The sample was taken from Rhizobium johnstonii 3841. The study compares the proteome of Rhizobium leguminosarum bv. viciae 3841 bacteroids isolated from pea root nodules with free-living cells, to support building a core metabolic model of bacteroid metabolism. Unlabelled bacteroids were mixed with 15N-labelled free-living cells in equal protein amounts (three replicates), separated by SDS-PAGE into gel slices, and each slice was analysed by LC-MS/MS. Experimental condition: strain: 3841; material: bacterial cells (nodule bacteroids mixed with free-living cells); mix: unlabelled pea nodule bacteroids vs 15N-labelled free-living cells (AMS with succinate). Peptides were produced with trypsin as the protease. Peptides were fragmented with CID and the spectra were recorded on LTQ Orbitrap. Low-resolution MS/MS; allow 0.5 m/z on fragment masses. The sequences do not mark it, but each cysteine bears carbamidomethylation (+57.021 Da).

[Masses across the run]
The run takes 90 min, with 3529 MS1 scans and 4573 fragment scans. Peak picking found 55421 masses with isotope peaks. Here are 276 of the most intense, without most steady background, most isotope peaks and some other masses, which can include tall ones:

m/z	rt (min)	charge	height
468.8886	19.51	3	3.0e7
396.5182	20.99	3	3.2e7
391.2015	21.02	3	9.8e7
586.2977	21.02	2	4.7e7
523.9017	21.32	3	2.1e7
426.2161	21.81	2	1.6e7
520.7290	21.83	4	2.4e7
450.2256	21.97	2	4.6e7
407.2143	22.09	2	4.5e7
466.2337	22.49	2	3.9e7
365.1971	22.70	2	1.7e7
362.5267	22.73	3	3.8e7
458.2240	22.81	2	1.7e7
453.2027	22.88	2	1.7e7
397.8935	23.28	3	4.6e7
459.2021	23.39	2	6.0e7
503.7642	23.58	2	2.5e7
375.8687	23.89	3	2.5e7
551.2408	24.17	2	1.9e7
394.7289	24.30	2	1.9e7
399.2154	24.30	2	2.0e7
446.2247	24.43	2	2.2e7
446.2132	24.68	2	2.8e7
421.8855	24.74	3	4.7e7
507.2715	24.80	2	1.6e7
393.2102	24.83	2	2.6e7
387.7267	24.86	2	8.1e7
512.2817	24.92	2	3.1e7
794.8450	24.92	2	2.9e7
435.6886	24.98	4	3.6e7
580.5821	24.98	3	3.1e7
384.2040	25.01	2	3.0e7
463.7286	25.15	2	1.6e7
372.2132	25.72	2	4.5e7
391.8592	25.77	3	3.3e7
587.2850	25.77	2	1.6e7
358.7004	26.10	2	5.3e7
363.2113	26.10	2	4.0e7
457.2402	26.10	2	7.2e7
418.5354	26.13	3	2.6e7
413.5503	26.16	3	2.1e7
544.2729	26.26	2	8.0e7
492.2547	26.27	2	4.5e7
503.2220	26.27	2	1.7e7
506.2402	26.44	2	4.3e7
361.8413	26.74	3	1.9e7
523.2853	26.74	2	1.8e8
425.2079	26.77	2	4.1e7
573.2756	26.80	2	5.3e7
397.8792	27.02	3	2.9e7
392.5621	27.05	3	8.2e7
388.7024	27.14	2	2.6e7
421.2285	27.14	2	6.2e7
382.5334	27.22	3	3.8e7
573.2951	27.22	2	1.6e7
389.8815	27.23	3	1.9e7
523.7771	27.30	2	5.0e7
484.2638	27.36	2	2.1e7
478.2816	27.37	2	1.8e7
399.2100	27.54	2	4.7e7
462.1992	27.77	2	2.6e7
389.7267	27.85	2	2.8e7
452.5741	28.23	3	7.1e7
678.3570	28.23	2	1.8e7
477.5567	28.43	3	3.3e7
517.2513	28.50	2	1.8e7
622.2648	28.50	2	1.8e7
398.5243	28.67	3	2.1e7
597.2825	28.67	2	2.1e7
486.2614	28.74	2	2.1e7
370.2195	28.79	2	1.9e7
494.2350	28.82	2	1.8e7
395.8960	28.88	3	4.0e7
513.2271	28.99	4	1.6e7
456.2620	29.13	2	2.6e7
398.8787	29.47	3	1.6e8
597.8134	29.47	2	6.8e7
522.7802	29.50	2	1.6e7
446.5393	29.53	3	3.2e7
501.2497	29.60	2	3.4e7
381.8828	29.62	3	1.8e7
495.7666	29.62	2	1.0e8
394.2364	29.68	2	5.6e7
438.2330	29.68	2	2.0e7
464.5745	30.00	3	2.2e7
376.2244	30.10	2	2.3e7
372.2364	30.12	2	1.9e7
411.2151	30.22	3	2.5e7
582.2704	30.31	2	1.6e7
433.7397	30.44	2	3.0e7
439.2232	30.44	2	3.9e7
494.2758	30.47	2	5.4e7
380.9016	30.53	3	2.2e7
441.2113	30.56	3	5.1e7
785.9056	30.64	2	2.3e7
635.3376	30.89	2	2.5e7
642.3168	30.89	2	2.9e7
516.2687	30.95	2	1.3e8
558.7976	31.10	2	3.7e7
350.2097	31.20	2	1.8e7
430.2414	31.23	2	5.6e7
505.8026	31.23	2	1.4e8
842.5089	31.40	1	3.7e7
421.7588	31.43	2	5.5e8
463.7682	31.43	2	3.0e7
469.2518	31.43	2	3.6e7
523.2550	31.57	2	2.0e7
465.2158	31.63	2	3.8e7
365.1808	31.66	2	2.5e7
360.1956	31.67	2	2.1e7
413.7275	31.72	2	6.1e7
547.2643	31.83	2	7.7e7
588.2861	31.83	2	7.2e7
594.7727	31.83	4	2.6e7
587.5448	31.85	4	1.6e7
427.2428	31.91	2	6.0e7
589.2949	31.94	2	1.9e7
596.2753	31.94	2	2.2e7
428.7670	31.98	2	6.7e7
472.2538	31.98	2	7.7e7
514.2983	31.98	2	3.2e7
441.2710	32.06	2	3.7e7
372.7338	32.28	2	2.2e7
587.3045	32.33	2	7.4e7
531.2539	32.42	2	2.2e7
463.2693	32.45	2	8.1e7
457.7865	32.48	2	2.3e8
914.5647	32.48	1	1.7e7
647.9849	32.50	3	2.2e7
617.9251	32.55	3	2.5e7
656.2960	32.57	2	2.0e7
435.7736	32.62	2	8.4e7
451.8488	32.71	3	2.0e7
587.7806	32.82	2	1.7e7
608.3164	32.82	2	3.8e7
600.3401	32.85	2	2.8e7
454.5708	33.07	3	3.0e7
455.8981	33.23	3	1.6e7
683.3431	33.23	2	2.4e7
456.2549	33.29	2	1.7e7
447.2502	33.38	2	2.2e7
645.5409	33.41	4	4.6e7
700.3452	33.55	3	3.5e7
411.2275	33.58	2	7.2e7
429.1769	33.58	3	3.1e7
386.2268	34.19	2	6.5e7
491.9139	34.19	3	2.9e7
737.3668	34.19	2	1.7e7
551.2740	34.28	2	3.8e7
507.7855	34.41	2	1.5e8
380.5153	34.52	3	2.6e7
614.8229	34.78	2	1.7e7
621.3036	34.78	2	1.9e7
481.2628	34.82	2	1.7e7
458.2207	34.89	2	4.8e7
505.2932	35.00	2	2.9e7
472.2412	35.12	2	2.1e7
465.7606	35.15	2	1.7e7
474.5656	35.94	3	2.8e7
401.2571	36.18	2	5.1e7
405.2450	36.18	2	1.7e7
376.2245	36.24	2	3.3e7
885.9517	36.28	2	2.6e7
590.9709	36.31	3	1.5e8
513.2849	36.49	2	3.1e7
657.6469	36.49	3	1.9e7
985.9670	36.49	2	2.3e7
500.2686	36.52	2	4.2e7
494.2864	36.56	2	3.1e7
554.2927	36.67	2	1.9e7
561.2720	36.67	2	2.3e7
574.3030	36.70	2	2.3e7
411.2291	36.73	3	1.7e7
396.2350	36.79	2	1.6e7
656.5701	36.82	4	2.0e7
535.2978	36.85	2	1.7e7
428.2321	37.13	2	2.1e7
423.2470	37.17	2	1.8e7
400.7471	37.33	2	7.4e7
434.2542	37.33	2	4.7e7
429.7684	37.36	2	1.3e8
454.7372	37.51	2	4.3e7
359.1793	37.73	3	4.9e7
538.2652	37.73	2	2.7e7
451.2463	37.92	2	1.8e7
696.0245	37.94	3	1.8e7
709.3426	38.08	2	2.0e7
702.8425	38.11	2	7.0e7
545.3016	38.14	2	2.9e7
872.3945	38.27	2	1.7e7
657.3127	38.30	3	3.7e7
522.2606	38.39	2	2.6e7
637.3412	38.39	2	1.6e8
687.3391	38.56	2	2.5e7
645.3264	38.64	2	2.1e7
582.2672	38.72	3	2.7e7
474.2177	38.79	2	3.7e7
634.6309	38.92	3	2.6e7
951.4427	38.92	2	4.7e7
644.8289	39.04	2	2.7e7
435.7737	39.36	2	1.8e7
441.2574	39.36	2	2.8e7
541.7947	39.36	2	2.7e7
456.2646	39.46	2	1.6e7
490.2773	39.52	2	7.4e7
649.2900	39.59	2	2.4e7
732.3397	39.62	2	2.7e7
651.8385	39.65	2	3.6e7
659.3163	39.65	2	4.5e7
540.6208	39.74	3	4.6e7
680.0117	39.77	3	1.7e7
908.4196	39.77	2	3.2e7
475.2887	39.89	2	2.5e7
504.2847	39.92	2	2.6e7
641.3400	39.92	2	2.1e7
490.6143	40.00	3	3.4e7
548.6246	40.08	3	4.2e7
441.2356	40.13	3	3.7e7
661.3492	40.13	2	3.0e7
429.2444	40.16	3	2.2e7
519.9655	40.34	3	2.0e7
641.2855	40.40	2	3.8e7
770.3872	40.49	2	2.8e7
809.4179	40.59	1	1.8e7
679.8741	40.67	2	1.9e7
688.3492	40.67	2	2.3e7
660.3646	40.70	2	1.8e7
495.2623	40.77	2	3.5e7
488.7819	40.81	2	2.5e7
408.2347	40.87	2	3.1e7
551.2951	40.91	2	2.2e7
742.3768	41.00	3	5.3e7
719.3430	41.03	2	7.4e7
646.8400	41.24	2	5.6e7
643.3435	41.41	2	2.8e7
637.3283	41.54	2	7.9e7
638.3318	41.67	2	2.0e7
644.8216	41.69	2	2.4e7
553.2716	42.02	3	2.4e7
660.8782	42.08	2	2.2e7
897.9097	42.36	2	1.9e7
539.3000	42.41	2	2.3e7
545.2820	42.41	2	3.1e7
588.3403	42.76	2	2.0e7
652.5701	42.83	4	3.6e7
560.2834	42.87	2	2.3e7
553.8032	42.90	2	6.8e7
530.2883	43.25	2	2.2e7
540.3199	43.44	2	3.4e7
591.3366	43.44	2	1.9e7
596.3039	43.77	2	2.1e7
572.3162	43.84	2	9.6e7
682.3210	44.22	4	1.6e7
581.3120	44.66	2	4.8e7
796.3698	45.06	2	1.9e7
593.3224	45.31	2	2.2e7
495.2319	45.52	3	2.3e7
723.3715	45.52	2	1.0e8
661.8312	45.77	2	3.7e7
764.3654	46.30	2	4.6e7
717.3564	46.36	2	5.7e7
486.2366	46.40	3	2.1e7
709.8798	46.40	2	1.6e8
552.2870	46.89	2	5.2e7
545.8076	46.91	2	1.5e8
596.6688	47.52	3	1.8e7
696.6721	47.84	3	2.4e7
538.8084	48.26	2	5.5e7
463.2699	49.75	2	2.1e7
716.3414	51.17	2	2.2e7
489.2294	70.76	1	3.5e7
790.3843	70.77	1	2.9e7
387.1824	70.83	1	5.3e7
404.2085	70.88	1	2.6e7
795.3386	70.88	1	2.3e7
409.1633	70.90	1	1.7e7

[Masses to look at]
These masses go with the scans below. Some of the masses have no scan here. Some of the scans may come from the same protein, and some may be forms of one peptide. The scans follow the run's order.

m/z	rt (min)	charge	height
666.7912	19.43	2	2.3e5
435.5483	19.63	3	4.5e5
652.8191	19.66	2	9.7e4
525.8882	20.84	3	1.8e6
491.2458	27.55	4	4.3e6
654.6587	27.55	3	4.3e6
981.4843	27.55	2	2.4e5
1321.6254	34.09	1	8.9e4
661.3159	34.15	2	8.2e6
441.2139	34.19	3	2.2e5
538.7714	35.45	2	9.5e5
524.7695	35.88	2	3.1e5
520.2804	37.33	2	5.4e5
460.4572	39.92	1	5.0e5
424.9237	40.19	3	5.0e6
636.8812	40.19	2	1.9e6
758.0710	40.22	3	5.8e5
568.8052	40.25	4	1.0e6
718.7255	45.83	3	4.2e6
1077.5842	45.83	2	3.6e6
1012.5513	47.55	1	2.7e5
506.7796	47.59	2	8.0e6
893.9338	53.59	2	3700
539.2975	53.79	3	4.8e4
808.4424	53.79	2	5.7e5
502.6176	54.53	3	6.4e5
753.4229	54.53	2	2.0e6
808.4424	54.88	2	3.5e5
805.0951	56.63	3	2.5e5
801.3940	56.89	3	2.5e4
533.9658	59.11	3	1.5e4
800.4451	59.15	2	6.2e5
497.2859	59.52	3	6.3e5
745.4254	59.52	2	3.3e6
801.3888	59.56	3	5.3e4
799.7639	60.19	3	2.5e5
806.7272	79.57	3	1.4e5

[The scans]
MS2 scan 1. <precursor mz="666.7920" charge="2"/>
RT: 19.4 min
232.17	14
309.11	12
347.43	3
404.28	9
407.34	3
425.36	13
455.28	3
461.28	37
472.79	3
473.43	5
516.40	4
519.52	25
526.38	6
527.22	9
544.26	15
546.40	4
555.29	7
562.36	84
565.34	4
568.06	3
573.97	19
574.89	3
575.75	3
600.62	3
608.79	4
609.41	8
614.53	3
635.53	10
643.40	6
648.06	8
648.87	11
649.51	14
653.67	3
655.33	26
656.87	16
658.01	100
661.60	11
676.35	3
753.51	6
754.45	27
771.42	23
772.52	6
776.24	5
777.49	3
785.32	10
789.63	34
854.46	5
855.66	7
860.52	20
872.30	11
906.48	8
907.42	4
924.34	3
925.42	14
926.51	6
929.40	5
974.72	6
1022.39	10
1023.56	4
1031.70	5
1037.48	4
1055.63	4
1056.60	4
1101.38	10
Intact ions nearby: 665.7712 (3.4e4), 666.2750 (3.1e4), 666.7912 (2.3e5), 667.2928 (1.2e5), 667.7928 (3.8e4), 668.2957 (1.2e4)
Sequence: DADGNAQVTGGDGR 99%
Fragment ions: 232.17 y2 | 404.28 y4 | 461.28 y5 | 562.36 y6 | 661.60 y7 | 789.63 y8 | 860.52 y9 | 1031.70 y11 | 573.97 y12²⁺ | 609.41 y13²⁺ | 544.26 b6 | 771.42 b8 | 872.30 b9 | 929.40 b10 | 1101.38 b12 | 643.40 y7-H2O | 455.28 b5-H2O | 526.38 b6-H2O | 527.22 b6-NH3 | 655.33 b7-NH3 | 753.51 b8-H2O | 754.45 b8-NH3 | 854.46 b9-H2O | 658.01 precursor-H2O²⁺

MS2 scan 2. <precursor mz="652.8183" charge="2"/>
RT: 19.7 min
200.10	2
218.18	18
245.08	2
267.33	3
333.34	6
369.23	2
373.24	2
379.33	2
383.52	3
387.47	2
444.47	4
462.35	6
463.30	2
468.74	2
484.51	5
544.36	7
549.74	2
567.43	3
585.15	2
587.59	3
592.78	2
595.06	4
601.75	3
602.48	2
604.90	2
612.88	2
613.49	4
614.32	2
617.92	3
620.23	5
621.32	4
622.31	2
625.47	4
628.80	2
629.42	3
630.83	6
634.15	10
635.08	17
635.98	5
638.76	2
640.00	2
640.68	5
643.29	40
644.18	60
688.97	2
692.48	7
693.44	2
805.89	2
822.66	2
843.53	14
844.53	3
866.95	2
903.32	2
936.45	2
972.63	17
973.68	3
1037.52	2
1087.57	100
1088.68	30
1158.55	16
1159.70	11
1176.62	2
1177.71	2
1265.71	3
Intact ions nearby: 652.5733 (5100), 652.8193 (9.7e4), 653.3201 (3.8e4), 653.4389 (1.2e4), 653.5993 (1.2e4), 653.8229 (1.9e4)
Sequence: VLRDETEEDAK 99%
Fragment ions: 218.18 y2 | 333.34 y3 | 462.35 y4 | 692.48 y6 | 936.45 y8 | 484.51 b4 | 613.49 b5 | 843.53 b7 | 972.63 b8 | 1087.57 b9 | 1158.55 b10 | 644.18 precursor-H2O²⁺ | 463.30 y4 13C | 614.32 b5 13C | 693.44 y6 13C | 844.53 b7 13C | 973.68 b8 13C | 1088.68 b9 13C | 1159.70 b10 13C

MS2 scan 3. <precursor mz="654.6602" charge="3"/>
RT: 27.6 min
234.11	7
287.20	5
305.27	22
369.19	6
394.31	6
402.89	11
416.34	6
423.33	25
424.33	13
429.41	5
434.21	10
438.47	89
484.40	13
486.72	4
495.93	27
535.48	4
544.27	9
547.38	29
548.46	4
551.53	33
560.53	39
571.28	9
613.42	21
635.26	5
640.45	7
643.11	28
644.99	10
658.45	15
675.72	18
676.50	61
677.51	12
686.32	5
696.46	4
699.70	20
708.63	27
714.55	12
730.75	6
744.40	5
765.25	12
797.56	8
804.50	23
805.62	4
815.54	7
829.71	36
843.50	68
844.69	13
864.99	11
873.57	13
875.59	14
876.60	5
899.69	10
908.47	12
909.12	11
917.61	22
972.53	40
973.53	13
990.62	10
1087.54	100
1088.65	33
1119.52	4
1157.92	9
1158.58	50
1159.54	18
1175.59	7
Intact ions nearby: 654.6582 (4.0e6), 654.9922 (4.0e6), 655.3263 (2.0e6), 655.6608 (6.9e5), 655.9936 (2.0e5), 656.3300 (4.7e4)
Against scan 2, this peptide measures about 657.34 Da heavier. The peaks in common include that scan's b4, b5, b7, b8, b9 and b10. Shifted by that mass: scan 2's y3 to 990.62 (y9 here), y4 to 1119.52 (y10 here).
Sequence: VLRDETEEDAKEIEASK 99%
Fragment ions: 234.11 y2 | 305.27 y3 | 434.21 y4 | 547.38 y5 | 676.50 y6 | 804.50 y7 | 402.89 y7²⁺ | 438.47 y8²⁺ | 990.62 y9 | 495.93 y9²⁺ | 1119.52 y10 | 560.53 y10²⁺ | 675.72 y12²⁺ | 797.56 y14²⁺ | 369.19 b3 | 484.40 b4 | 613.42 b5 | 714.55 b6 | 843.50 b7 | 972.53 b8 | 1087.54 b9 | 544.27 b9²⁺ | 1158.58 b10 | 708.63 b12²⁺ | 765.25 b13²⁺ | 829.71 b14²⁺ | 864.99 b15²⁺ | 908.47 b16²⁺ | 287.20 y3-H2O | 416.34 y4-H2O | 658.45 y6-H2O | 429.41 y8-H2O²⁺ | 551.53 y10-H2O²⁺ | 696.46 b6-H2O | 535.48 b9-H2O²⁺ | 899.69 b16-H2O²⁺ | 815.54 a7 | 875.59 y8 or y15²⁺ | 548.46 y5 13C | 677.51 y6 13C | 805.62 y7 13C | 844.69 b7 13C | 973.53 b8 13C | 1088.65 b9 13C | 1159.54 b10 13C

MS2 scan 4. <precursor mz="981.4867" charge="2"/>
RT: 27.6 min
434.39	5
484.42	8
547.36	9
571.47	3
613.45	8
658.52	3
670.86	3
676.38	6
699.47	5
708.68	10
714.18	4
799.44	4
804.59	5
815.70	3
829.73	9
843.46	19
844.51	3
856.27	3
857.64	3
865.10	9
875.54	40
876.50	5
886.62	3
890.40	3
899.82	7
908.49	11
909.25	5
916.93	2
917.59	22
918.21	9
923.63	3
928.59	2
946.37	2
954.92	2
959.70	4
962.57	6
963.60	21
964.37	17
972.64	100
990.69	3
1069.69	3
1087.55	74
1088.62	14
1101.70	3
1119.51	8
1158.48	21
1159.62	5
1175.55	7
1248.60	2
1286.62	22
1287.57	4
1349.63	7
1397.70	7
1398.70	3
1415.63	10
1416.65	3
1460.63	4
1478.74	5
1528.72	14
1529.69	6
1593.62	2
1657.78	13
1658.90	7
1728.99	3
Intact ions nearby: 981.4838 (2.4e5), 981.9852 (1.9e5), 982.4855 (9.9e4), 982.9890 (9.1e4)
Same neutral mass as scan 3, at another charge and at about the same time. The peaks in common include scan 3's b14²⁺, b15²⁺, b16²⁺, y4, y5, y6, y7 and y10.
Sequence: VLRDETEEDAKEIEASK 99%
Fragment ions: 434.39 y4 | 547.36 y5 | 676.38 y6 | 804.59 y7 | 875.54 y8 | 1119.51 y10 | 1248.60 y11 | 1349.63 y12 | 1478.74 y13 | 1593.62 y14 | 484.42 b4 | 613.45 b5 | 843.46 b7 | 1087.55 b9 | 1158.48 b10 | 1286.62 b11 | 1415.63 b12 | 708.68 b12²⁺ | 1528.72 b13 | 1657.78 b14 | 829.73 b14²⁺ | 1728.99 b15 | 865.10 b15²⁺ | 908.49 b16²⁺ | 1101.70 y10-H2O | 1460.63 y13-H2O | 1397.70 b12-H2O | 972.64 precursor-H2O²⁺ | 844.51 b7 13C | 876.50 y8 13C | 1088.62 b9 13C | 1159.62 b10 13C | 1287.57 b11 13C | 1416.65 b12 13C | 1529.69 b13 13C | 1658.90 b14 13C

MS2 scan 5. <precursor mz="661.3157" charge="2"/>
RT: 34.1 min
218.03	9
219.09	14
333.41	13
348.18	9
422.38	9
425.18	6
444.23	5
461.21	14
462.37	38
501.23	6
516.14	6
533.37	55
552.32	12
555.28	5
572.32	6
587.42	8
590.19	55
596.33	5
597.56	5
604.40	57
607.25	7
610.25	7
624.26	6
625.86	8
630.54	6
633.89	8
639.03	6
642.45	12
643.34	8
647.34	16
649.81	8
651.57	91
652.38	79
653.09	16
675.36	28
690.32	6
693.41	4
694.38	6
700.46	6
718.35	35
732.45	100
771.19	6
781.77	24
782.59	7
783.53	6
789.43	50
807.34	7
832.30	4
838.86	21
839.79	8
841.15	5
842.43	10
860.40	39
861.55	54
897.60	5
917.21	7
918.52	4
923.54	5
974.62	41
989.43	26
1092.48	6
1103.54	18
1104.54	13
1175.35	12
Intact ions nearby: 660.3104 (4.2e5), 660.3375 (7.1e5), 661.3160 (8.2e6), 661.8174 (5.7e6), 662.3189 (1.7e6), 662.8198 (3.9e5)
Sequence: AFELEGAAAEDAK 99%
Fragment ions: 218.03 y2 | 333.41 y3 | 462.37 y4 | 533.37 y5 | 604.40 y6 | 675.36 y7 | 732.45 y8 | 861.55 y9 | 974.62 y10 | 1103.54 y11 | 552.32 y11²⁺ | 625.86 y12²⁺ | 219.09 b2 | 348.18 b3 | 461.21 b4 | 590.19 b5 | 647.34 b6 | 718.35 b7 | 789.43 b8 | 860.40 b9 | 989.43 b10 | 1175.35 b12 | 587.42 y6-NH3 | 422.38 y9-H2O²⁺ | 572.32 b5-H2O | 700.46 b7-H2O | 842.43 b9-H2O | 690.32 a7

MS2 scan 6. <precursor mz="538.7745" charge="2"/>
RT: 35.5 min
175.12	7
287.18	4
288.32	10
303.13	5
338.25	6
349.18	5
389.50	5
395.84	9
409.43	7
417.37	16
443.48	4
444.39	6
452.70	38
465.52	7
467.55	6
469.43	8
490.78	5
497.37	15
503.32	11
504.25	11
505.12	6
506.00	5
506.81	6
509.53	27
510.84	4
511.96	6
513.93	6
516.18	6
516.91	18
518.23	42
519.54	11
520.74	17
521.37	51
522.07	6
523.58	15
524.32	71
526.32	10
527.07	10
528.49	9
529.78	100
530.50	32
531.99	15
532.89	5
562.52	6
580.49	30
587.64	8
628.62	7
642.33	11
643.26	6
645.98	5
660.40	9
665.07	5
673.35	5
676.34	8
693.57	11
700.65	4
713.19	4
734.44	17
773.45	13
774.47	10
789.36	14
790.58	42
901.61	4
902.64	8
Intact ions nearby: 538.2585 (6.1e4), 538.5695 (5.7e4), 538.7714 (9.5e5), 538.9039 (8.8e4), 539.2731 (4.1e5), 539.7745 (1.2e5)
Sequence: GDNPIYEIR 99%
Fragment ions: 175.12 y1 | 288.32 y2 | 417.37 y3 | 580.49 y4 | 693.57 y5 | 790.58 y6 | 395.84 y6²⁺ | 452.70 y7²⁺ | 287.18 b3 | 497.37 b5 | 660.40 b6 | 789.36 b7 | 902.64 b8 | 642.33 b6-H2O | 529.78 precursor-H2O²⁺

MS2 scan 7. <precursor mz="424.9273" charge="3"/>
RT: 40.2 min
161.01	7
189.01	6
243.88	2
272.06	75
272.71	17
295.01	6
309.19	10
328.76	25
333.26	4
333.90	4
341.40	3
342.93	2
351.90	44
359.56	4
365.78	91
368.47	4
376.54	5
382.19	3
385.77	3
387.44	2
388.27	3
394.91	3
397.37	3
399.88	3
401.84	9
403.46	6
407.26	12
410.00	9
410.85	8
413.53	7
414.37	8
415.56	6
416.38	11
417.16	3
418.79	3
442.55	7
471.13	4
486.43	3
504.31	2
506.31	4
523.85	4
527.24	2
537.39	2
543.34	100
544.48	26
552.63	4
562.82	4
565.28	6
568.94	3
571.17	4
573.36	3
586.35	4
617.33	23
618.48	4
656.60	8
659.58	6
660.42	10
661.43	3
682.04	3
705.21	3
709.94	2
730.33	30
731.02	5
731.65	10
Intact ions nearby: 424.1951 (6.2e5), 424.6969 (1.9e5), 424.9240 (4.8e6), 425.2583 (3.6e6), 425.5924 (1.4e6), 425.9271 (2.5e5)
Sequence: FKEVILPLADK 95%
Fragment ions: 333.26 y3 | 543.34 y5 | 272.06 y5²⁺ | 328.76 y6²⁺ | 504.31 b4 | 617.33 b5 | 309.19 b5²⁺ | 730.33 b6 | 365.78 b6²⁺ | 544.48 y5 13C | 618.48 b5 13C

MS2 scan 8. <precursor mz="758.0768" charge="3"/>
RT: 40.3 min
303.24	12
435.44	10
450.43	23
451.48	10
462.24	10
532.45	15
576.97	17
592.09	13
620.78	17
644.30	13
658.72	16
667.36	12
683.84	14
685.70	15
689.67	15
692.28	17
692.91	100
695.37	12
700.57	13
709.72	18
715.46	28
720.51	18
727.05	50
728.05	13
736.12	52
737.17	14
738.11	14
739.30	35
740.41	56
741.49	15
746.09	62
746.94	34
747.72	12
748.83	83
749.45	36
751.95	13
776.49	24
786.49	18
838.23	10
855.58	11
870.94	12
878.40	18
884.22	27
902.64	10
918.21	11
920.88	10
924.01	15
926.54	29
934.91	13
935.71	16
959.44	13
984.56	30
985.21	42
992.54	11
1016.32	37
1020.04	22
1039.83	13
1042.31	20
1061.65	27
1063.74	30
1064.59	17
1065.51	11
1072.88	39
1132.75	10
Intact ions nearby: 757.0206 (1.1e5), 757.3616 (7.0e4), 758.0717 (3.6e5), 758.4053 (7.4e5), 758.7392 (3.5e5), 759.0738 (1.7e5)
Sequence: KILNESGLAITAADDLDDAAKK 99%
Fragment ions: 532.45 y5 | 1061.65 y10 | 838.23 y17²⁺ | 902.64 y18²⁺ | 959.44 y19²⁺ | 1016.32 y20²⁺ | 1072.88 y21²⁺ | 855.58 b8 | 926.54 b9 | 870.94 b17²⁺ | 667.36 b6-H2O | 1063.74 b21²⁺ or y21-H2O²⁺

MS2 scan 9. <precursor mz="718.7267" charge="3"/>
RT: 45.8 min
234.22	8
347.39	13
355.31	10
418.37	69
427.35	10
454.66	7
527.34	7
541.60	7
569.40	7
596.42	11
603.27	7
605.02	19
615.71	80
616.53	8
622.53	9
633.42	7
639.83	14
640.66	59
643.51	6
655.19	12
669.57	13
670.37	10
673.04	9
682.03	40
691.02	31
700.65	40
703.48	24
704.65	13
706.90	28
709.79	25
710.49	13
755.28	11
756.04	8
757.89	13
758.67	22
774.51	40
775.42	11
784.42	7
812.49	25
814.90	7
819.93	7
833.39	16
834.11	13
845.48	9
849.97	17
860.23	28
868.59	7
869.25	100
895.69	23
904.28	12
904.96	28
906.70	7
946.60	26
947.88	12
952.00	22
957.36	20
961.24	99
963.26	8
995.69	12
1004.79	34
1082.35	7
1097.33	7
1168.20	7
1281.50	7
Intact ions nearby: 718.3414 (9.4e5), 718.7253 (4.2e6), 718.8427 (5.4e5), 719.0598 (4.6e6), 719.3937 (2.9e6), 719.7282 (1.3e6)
Sequence: IQTIAIDPEAGVTAADVAAISK 99%
Fragment ions: 234.22 y2 | 347.39 y3 | 418.37 y4 | 703.48 y7 | 774.51 y8 | 845.48 y9 | 946.60 y10 | 700.65 y15²⁺ | 757.89 y16²⁺ | 849.97 y18²⁺ | 906.70 y19²⁺ | 957.36 y20²⁺ | 527.34 b5 | 640.66 b6 | 605.02 b12²⁺ | 691.02 b14²⁺ | 833.39 b17²⁺ | 869.25 b18²⁺ | 904.96 b19²⁺ | 961.24 b20²⁺ | 1004.79 b21²⁺ | 622.53 b6-H2O | 682.03 b14-H2O²⁺ | 860.23 b18-H2O²⁺ | 895.69 b19-H2O²⁺ | 995.69 b21-H2O²⁺ | 704.65 y7 13C | 775.42 y8 13C

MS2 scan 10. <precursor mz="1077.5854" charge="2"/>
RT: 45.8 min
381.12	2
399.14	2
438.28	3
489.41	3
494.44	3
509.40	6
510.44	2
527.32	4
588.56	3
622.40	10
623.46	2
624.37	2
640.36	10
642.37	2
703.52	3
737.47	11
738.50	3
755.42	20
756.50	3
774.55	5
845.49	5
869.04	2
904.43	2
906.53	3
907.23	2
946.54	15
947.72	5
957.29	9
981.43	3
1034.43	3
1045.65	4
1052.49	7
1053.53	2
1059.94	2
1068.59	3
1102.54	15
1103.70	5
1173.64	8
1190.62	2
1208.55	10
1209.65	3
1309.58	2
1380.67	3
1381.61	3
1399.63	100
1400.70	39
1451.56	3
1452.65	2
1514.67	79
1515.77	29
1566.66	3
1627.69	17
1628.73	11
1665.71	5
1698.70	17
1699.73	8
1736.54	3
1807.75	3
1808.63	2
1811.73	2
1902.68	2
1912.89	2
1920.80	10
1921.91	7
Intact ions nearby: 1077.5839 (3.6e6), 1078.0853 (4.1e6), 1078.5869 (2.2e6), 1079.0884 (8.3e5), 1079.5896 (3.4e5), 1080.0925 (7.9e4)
The same neutral mass as scan 9, at another charge and at about the same time. The peaks in common include scan 9's b5, b6, y7, y8, y9, y10, y19²⁺ and y20²⁺.
Sequence: IQTIAIDPEAGVTAADVAAISK 99%
Fragment ions: 489.41 y5 | 703.52 y7 | 774.55 y8 | 845.49 y9 | 946.54 y10 | 1045.65 y11 | 1102.54 y12 | 1173.64 y13 | 1399.63 y15 | 1514.67 y16 | 1627.69 y17 | 1698.70 y18 | 906.53 y19²⁺ | 1912.89 y20 | 957.29 y20²⁺ | 527.32 b5 | 640.36 b6 | 755.42 b7 | 981.43 b9 | 1052.49 b10 | 1208.55 b12 | 1309.58 b13 | 1380.67 b14 | 1451.56 b15 | 1566.66 b16 | 1665.71 b17 | 1807.75 b19 | 1920.80 b20 | 438.28 b4-H2O | 509.40 b5-H2O | 622.40 b6-H2O | 737.47 b7-H2O | 1034.43 b10-H2O | 1190.62 b12-H2O | 1068.59 precursor-H2O²⁺ | 510.44 b5-H2O 13C | 756.50 b7 13C | 947.72 y10 13C | 1053.53 b10 13C | 1103.70 y12 13C | 1209.65 b12 13C | 1400.70 y15 13C | 1452.65 b15 13C | 1515.77 y16 13C | 1628.73 y17 13C | 1699.73 y18 13C | 1808.63 b19 13C | 1921.91 b20 13C

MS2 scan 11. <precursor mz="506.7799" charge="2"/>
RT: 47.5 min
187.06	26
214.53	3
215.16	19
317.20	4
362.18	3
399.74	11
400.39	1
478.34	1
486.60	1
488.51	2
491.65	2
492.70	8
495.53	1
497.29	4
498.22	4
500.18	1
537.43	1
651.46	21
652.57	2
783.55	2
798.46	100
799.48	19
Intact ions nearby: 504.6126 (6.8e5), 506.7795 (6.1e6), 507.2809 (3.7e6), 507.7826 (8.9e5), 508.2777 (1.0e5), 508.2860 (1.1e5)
Sequence: TLFPMLYK 90%
Fragment ions: 651.46 y5 | 798.46 y6 | 399.74 y6²⁺ | 215.16 b2 | 362.18 b3 | 187.06 a2 | 652.57 y5 13C | 799.48 y6 13C

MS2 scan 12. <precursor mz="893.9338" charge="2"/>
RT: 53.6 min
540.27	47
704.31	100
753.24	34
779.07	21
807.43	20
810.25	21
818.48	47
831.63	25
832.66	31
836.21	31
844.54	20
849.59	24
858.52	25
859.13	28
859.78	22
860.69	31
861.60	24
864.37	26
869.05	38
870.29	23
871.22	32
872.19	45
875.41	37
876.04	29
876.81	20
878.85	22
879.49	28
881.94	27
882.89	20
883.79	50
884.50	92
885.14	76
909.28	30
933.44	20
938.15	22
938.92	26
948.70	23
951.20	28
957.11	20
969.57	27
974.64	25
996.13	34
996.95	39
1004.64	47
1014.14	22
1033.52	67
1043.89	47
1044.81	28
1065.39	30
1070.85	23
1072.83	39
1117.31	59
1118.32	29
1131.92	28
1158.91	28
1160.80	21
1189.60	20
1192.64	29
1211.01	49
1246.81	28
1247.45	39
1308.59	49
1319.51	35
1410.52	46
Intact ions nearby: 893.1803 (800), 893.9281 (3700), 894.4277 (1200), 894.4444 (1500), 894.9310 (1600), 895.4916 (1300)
Sequence: unassigned

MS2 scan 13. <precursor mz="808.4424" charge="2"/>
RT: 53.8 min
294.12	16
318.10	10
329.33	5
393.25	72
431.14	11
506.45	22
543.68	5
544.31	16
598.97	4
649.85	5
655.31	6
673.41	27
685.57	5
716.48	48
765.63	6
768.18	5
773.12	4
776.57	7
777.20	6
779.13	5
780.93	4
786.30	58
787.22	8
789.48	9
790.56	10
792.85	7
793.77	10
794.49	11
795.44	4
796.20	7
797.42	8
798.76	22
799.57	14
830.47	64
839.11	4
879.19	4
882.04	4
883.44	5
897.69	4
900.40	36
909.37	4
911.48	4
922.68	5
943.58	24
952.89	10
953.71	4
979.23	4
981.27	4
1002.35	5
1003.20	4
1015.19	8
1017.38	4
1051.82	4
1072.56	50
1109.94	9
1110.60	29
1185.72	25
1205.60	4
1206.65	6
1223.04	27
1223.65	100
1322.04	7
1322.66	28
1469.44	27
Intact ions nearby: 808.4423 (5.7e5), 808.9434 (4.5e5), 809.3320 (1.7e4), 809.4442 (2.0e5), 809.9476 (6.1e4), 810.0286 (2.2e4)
Sequence: DMALLEINPLIVM[+15.9949]K 99%
Fragment ions: 294.12 y2 | 393.25 y3 | 506.45 y4 | 716.48 y6 | 830.47 y7 | 943.58 y8 | 1072.56 y9 | 1185.72 y10 | 649.85 y11²⁺ | 685.57 y12²⁺ | 318.10 b3 | 431.14 b4 | 544.31 b5 | 673.41 b6 | 786.30 b7 | 900.40 b8 | 1110.60 b10 | 1223.65 b11 | 1322.66 b12 | 655.31 b6-H2O | 883.44 b8-NH3 | 1205.60 b11-H2O | 1206.65 b11-NH3 | 787.22 b7 13C

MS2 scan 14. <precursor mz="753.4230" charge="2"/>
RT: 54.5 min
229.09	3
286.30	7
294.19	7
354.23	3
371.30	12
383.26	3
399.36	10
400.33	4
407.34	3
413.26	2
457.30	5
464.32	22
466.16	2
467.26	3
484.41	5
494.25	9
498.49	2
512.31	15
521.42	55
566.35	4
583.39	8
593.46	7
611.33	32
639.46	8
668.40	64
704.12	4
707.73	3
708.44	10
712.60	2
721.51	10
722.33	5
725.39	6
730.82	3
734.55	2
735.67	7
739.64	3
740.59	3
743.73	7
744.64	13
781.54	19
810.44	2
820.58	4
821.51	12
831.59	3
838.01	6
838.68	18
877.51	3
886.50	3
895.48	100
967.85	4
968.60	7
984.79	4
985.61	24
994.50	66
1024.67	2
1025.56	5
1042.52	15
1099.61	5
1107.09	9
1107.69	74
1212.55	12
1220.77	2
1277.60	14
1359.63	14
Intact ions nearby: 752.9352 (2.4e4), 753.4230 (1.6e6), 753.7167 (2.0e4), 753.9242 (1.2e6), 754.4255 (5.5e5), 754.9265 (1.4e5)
Sequence: VEGILVNIFGGIM[+15.9949]K 99%
Fragment ions: 294.19 y2 | 407.34 y3 | 464.32 y4 | 521.42 y5 | 668.40 y6 | 781.54 y7 | 895.48 y8 | 994.50 y9 | 1107.69 y10 | 1220.77 y11 | 1277.60 y12 | 639.46 y12²⁺ | 704.12 y13²⁺ | 229.09 b2 | 286.30 b3 | 399.36 b4 | 512.31 b5 | 611.33 b6 | 725.39 b7 | 838.68 b8 | 985.61 b9 | 1042.52 b10 | 1099.61 b11 | 1212.55 b12 | 1359.63 b13 | 877.51 y8-H2O | 494.25 b5-H2O | 593.46 b6-H2O | 708.44 b7-NH3 | 820.58 b8-H2O | 821.51 b8-NH3 | 968.60 b9-NH3 | 1024.67 b10-H2O | 1025.56 b10-NH3 | 371.30 a4 | 484.41 a5 | 583.39 a6 | 810.44 a8 | 744.64 precursor-H2O²⁺

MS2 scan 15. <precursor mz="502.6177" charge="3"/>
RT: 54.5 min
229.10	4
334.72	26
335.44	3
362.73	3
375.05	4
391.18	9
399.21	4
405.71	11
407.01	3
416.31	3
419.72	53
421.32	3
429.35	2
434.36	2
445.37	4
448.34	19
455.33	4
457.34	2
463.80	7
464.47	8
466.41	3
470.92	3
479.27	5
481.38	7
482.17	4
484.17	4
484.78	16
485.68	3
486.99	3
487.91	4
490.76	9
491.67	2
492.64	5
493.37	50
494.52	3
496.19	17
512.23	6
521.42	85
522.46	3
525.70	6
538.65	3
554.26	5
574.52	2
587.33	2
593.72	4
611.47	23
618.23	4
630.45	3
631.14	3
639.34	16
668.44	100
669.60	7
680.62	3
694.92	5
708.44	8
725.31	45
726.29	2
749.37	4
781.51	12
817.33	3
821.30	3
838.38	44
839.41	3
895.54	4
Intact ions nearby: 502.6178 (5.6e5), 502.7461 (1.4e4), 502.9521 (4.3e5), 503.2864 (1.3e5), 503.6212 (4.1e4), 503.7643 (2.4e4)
Same neutral mass as scan 14, in a different charge state and at about the same time. Shared peaks include that scan's b7, b8, y4, y5, y6, y7, y8 and y12²⁺.
Sequence: VEGILVNIFGGIM[+15.9949]K 99%
Fragment ions: 464.47 y4 | 521.42 y5 | 668.44 y6 | 334.72 y6²⁺ | 781.51 y7 | 391.18 y7²⁺ | 895.54 y8 | 448.34 y8²⁺ | 639.34 y12²⁺ | 229.10 b2 | 399.21 b4 | 611.47 b6 | 725.31 b7 | 838.38 b8 | 419.72 b8²⁺ | 493.37 b9²⁺ | 708.44 b7-NH3 | 484.78 b9-H2O²⁺ or b9-NH3²⁺ | 522.46 y5 13C | 669.60 y6 13C | 726.29 b7 13C | 839.41 b8 13C

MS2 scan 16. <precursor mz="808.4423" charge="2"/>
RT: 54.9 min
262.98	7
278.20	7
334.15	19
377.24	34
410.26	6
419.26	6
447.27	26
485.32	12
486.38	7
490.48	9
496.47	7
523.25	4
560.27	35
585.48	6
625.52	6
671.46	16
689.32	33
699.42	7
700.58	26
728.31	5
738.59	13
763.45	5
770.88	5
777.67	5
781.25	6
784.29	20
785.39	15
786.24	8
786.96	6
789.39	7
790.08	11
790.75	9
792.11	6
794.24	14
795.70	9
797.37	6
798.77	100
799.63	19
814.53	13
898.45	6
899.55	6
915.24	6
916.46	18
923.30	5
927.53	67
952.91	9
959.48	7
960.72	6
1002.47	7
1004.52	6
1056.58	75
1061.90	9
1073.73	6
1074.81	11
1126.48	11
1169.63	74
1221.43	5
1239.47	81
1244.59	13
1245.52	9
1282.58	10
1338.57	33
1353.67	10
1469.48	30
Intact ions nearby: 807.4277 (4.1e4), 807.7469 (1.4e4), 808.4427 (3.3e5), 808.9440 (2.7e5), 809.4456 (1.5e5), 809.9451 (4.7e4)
Sequence: DM[+15.9949]ALLEINPLIVMK 99%
Fragment ions: 278.20 y2 | 377.24 y3 | 490.48 y4 | 700.58 y6 | 814.53 y7 | 927.53 y8 | 1056.58 y9 | 1169.63 y10 | 1353.67 y12 | 262.98 b2 | 334.15 b3 | 447.27 b4 | 560.27 b5 | 689.32 b6 | 916.46 b8 | 1126.48 b10 | 1239.47 b11 | 1338.57 b12 | 797.37 y7-NH3 | 784.29 b7-H2O | 898.45 b8-H2O | 899.55 b8-NH3 | 419.26 a4

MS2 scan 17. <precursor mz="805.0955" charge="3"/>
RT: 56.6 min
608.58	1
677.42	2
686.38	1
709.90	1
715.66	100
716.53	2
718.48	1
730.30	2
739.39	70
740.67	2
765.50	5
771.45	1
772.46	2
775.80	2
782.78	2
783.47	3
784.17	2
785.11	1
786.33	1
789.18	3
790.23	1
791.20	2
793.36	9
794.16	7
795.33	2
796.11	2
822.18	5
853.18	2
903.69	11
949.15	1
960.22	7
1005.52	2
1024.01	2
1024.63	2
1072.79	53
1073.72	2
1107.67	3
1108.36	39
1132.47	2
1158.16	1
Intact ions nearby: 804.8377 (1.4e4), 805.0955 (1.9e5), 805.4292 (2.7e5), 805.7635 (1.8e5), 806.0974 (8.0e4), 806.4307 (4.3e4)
Sequence: VVAPQLYIACGISGAIQHLAGM[+15.9949]K 90%
Fragment ions: 765.50 y15²⁺ | 822.18 y16²⁺ | 903.69 y17²⁺ | 960.22 y18²⁺ | 1072.79 y20²⁺ | 1108.36 y21²⁺ | 739.39 y21³⁺ | 783.47 y7-NH3 | 715.66 b14²⁺ or y20³⁺

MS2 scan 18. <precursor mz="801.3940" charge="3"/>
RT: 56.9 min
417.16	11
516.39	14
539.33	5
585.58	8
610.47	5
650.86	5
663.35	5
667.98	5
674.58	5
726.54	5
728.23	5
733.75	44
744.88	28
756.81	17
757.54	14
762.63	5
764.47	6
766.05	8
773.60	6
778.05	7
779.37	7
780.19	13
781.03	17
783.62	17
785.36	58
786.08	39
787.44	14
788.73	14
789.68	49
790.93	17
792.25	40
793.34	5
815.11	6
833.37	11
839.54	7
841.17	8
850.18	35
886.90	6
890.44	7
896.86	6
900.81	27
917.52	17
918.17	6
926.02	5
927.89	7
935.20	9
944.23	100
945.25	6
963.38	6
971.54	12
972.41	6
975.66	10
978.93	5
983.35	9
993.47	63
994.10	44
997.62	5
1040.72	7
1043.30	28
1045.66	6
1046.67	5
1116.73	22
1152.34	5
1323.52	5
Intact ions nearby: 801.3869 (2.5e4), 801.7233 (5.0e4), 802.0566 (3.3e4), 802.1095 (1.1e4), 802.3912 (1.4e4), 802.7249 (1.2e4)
Sequence: VAFVVSTEGGMDIEAVAHDTPEK 99%
Fragment ions: 726.54 y6 | 756.81 y14²⁺ | 785.36 y15²⁺ | 850.18 y16²⁺ | 900.81 y17²⁺ | 944.23 y18²⁺ | 993.47 y19²⁺ | 1043.30 y20²⁺ | 1116.73 y21²⁺ | 1152.34 y22²⁺ | 417.16 b4 | 516.39 b5 | 833.37 b8 | 890.44 b9 | 779.37 y7-H2O | 935.20 y18-H2O²⁺ | 744.88 y21³⁺ or b15-H2O²⁺

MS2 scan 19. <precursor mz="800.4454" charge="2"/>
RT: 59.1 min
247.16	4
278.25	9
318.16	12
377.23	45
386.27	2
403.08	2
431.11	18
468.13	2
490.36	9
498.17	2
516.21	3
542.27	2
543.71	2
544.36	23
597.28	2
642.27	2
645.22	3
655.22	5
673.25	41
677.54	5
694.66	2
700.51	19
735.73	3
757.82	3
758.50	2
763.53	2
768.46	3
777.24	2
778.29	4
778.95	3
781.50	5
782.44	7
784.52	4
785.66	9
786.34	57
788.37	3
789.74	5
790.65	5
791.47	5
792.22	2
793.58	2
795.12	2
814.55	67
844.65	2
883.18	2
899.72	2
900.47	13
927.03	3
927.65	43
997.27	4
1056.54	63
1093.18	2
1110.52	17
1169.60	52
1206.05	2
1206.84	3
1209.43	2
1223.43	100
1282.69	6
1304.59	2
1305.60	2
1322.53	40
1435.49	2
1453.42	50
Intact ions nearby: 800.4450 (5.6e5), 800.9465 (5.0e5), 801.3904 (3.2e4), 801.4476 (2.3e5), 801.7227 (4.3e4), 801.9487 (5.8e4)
Against scan 16, the neutral mass is about 15.99 Da lighter. Recurring here: scan 16's y2, y3, y4, y6, y7, y8, y9 and y10. Moved by the same mass: scan 16's b2 to 247.16, b3 to 318.16, b4 to 431.11, b5 to 544.36, b6 to 673.25.
Sequence: DMALLEINPLIVMK 99%
Fragment ions: 278.25 y2 | 377.23 y3 | 490.36 y4 | 700.51 y6 | 814.55 y7 | 927.65 y8 | 1056.54 y9 | 1169.60 y10 | 1282.69 y11 | 677.54 y12²⁺ | 247.16 b2 | 318.16 b3 | 431.11 b4 | 544.36 b5 | 673.25 b6 | 786.34 b7 | 900.47 b8 | 997.27 b9 | 1110.52 b10 | 1223.43 b11 | 1322.53 b12 | 1453.42 b13 | 655.22 b6-H2O | 768.46 b7-H2O | 516.21 a5 | 645.22 a6

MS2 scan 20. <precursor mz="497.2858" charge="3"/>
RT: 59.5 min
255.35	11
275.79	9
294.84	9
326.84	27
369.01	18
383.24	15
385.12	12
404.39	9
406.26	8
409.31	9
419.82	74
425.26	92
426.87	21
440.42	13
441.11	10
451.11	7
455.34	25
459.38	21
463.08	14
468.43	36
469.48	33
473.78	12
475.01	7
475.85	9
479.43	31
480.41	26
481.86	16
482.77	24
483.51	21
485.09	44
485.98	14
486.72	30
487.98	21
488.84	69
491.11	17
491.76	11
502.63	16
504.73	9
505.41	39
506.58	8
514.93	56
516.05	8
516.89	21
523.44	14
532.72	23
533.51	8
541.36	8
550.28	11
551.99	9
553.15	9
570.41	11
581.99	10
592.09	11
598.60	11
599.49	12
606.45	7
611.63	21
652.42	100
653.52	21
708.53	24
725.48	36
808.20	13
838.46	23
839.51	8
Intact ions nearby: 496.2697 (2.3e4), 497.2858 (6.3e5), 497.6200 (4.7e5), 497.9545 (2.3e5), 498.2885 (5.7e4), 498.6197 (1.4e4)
Compared with scan 15, this peptide measures about 16.00 Da lighter. Recurring here: scan 15's b7, b8 and b8²⁺. Moved by the same mass, divided by the ion's charge: that scan's y5 to 505.41, y6 to 652.42, y7²⁺ to 383.24, y8²⁺ to 440.42.
Sequence: VEGILVNIFGGIMK 90%
Fragment ions: 505.41 y5 | 652.42 y6 | 383.24 y7²⁺ | 440.42 y8²⁺ | 725.48 b7 | 838.46 b8 | 419.82 b8²⁺ | 550.28 b11²⁺ | 541.36 b11-H2O²⁺ | 506.58 y5 13C | 653.52 y6 13C | 839.51 b8 13C

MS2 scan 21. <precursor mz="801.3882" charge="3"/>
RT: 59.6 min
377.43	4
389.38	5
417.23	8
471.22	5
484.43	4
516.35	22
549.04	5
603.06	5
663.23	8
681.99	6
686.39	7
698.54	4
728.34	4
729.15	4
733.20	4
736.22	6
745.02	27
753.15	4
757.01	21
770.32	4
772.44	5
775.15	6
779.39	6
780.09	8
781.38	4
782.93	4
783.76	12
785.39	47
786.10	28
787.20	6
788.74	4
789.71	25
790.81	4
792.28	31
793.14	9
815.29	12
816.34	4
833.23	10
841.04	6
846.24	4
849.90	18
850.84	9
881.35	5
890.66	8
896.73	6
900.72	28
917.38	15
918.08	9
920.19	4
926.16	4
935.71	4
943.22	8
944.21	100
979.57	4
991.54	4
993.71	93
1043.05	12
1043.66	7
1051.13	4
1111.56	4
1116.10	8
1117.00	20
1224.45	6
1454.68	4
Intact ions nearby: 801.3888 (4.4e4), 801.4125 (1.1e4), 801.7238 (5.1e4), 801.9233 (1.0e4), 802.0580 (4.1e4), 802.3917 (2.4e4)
Same precursor as scan 18, but 3 min later. Shared peaks include that scan's y14²⁺, y15²⁺, y16²⁺, y17²⁺, y18²⁺, y19²⁺, y20²⁺ and y21²⁺.
Sequence: VAFVVSTEGGMDIEAVAHDTPEK 99%
Fragment ions: 484.43 y9²⁺ | 549.04 y10²⁺ | 663.23 y12²⁺ | 728.34 y13²⁺ | 757.01 y14²⁺ | 785.39 y15²⁺ | 849.90 y16²⁺ | 900.72 y17²⁺ | 944.21 y18²⁺ | 993.71 y19²⁺ | 1043.05 y20²⁺ | 1117.00 y21²⁺ | 417.23 b4 | 516.35 b5 | 833.23 b8 | 890.66 b9 | 779.39 y7-H2O | 686.39 b7-H2O | 745.02 b15-H2O²⁺ or y21³⁺

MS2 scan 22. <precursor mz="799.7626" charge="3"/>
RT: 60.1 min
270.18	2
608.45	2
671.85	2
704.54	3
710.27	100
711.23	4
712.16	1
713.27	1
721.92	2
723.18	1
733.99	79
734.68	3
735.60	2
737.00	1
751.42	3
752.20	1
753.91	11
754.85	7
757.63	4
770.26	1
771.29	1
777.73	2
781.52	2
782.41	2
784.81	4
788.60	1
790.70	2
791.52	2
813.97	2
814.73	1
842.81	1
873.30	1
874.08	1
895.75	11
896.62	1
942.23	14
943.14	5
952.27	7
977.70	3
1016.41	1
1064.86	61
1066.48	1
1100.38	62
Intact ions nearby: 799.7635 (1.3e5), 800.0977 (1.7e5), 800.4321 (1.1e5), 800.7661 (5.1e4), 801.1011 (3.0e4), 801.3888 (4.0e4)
Relative to scan 17, the neutral mass is about 16.00 Da lighter. Moved by the same mass, divided by the ion's charge: scan 17's y15²⁺ to 757.63, y16²⁺ to 813.97, y17²⁺ to 895.75, y18²⁺ to 952.27, y20²⁺ to 1064.86.
Sequence: VVAPQLYIACGISGAIQHLAGMK 90%
Fragment ions: 757.63 y15²⁺ | 813.97 y16²⁺ | 895.75 y17²⁺ | 952.27 y18²⁺ | 1064.86 y20²⁺ | 710.27 y20³⁺ | 1100.38 y21²⁺ | 733.99 y21³⁺ | 608.45 b6

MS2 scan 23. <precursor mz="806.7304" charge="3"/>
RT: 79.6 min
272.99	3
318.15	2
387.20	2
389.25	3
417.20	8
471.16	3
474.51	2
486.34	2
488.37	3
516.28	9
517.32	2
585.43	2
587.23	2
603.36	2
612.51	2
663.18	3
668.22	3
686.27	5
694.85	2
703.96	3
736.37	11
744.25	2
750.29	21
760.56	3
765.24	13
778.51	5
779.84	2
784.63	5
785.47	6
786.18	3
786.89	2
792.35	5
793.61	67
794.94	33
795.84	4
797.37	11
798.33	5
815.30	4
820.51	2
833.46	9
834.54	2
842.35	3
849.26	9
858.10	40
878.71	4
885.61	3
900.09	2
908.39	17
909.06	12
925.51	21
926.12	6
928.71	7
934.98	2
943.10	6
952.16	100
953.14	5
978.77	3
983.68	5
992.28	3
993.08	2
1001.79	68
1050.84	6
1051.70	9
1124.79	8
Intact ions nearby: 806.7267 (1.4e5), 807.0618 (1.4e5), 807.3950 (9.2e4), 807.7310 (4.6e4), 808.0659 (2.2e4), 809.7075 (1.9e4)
Relative to scan 18, the neutral mass is about 16.01 Da heavier. Shared peaks include scan 18's b4, b5 and b8. Shifted by that mass, divided by the ion's charge: that scan's y14²⁺ to 765.24, y15²⁺ to 793.61, y16²⁺ to 858.10, y17²⁺ to 908.39, y18²⁺ to 952.16.
Sequence: VAFVVSTEGGM[+15.9949]DIEAVAHDTPEK 90%
Fragment ions: 797.37 y7 | 736.37 y13²⁺ | 765.24 y14²⁺ | 793.61 y15²⁺ | 858.10 y16²⁺ | 908.39 y17²⁺ | 952.16 y18²⁺ | 1001.79 y19²⁺ | 1124.79 y21²⁺ | 750.29 y21³⁺ | 318.15 b3 | 417.20 b4 | 516.28 b5 | 603.36 b6 | 833.46 b8 | 686.27 b7-H2O | 849.26 y16-H2O²⁺ or y16-NH3²⁺ | 517.32 b5 13C | 798.33 y7 13C | 834.54 b8 13C

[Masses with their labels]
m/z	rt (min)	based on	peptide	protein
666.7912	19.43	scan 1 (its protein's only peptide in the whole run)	DADGNAQVTGGDGR	Vanillate O-demethylase oxygenase-like C-terminal catalytic domain-containing protein (Q1M7H2) (rests on one peptide)
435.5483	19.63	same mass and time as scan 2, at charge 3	VLRDETEEDAK	sucC
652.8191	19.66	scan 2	VLRDETEEDAK	sucC
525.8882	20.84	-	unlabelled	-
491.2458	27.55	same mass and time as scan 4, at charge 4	VLRDETEEDAKEIEASK	sucC
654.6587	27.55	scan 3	VLRDETEEDAKEIEASK	sucC
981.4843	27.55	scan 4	VLRDETEEDAKEIEASK	sucC
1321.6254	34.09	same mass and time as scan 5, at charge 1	AFELEGAAAEDAK	sucC
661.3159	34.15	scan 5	AFELEGAAAEDAK	sucC
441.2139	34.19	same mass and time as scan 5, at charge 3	AFELEGAAAEDAK	sucC
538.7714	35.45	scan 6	GDNPIYEIR	SMP-30/Gluconolactonase/LRE-like region domain-containing protein (Q1MBF4)
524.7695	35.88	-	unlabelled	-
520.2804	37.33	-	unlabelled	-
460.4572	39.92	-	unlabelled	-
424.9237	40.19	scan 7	FKEVILPLADK	etfA1
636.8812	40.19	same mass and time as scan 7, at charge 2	FKEVILPLADK	etfA1
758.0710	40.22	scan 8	KILNESGLAITAADDLDDAAKK	sucC
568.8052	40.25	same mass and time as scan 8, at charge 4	KILNESGLAITAADDLDDAAKK	sucC
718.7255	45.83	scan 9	IQTIAIDPEAGVTAADVAAISK	sucC
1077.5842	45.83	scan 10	IQTIAIDPEAGVTAADVAAISK	sucC
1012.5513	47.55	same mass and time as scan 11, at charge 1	TLFPMLYK	sucC
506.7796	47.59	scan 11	TLFPMLYK	sucC
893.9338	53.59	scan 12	unlabelled	-
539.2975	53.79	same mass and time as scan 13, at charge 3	DMALLEINPLIVM[+15.9949]K	sucC
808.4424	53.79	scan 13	DMALLEINPLIVM[+15.9949]K	sucC
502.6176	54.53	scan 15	VEGILVNIFGGIM[+15.9949]K	sucC
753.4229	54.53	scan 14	VEGILVNIFGGIM[+15.9949]K	sucC
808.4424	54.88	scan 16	DM[+15.9949]ALLEINPLIVMK	sucC
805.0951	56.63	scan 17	VVAPQLYIACGISGAIQHLAGM[+15.9949]K	etfA1
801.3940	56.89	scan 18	VAFVVSTEGGMDIEAVAHDTPEK	sucC
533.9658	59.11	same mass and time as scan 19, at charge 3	DMALLEINPLIVMK	sucC
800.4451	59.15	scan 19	DMALLEINPLIVMK	sucC
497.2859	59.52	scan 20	VEGILVNIFGGIMK	sucC
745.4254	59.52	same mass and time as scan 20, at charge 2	VEGILVNIFGGIMK	sucC
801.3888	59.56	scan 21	VAFVVSTEGGMDIEAVAHDTPEK	sucC
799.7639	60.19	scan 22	VVAPQLYIACGISGAIQHLAGMK	etfA1
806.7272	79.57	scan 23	VAFVVSTEGGM[+15.9949]DIEAVAHDTPEK	sucC

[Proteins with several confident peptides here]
- Scans 2, 3, 4, 5, 8, 9, 10, 11, 13, 14, 15, 16, 18, 19, 20, 21 and 23: 9 peptides of Succinate--CoA ligase [ADP-forming] subunit beta (sucC, Q1MAW1). These scans cover residues 131-196, 202-215, 241-257, 321-334 and 369-390 of its 397 residues.
- Scans 7, 17 and 22: 2 peptides of Electron transfer flavoprotein subunit alpha (etfA1, Q1MB76). These scans cover residues 209-219 and 248-270 of its 309 residues.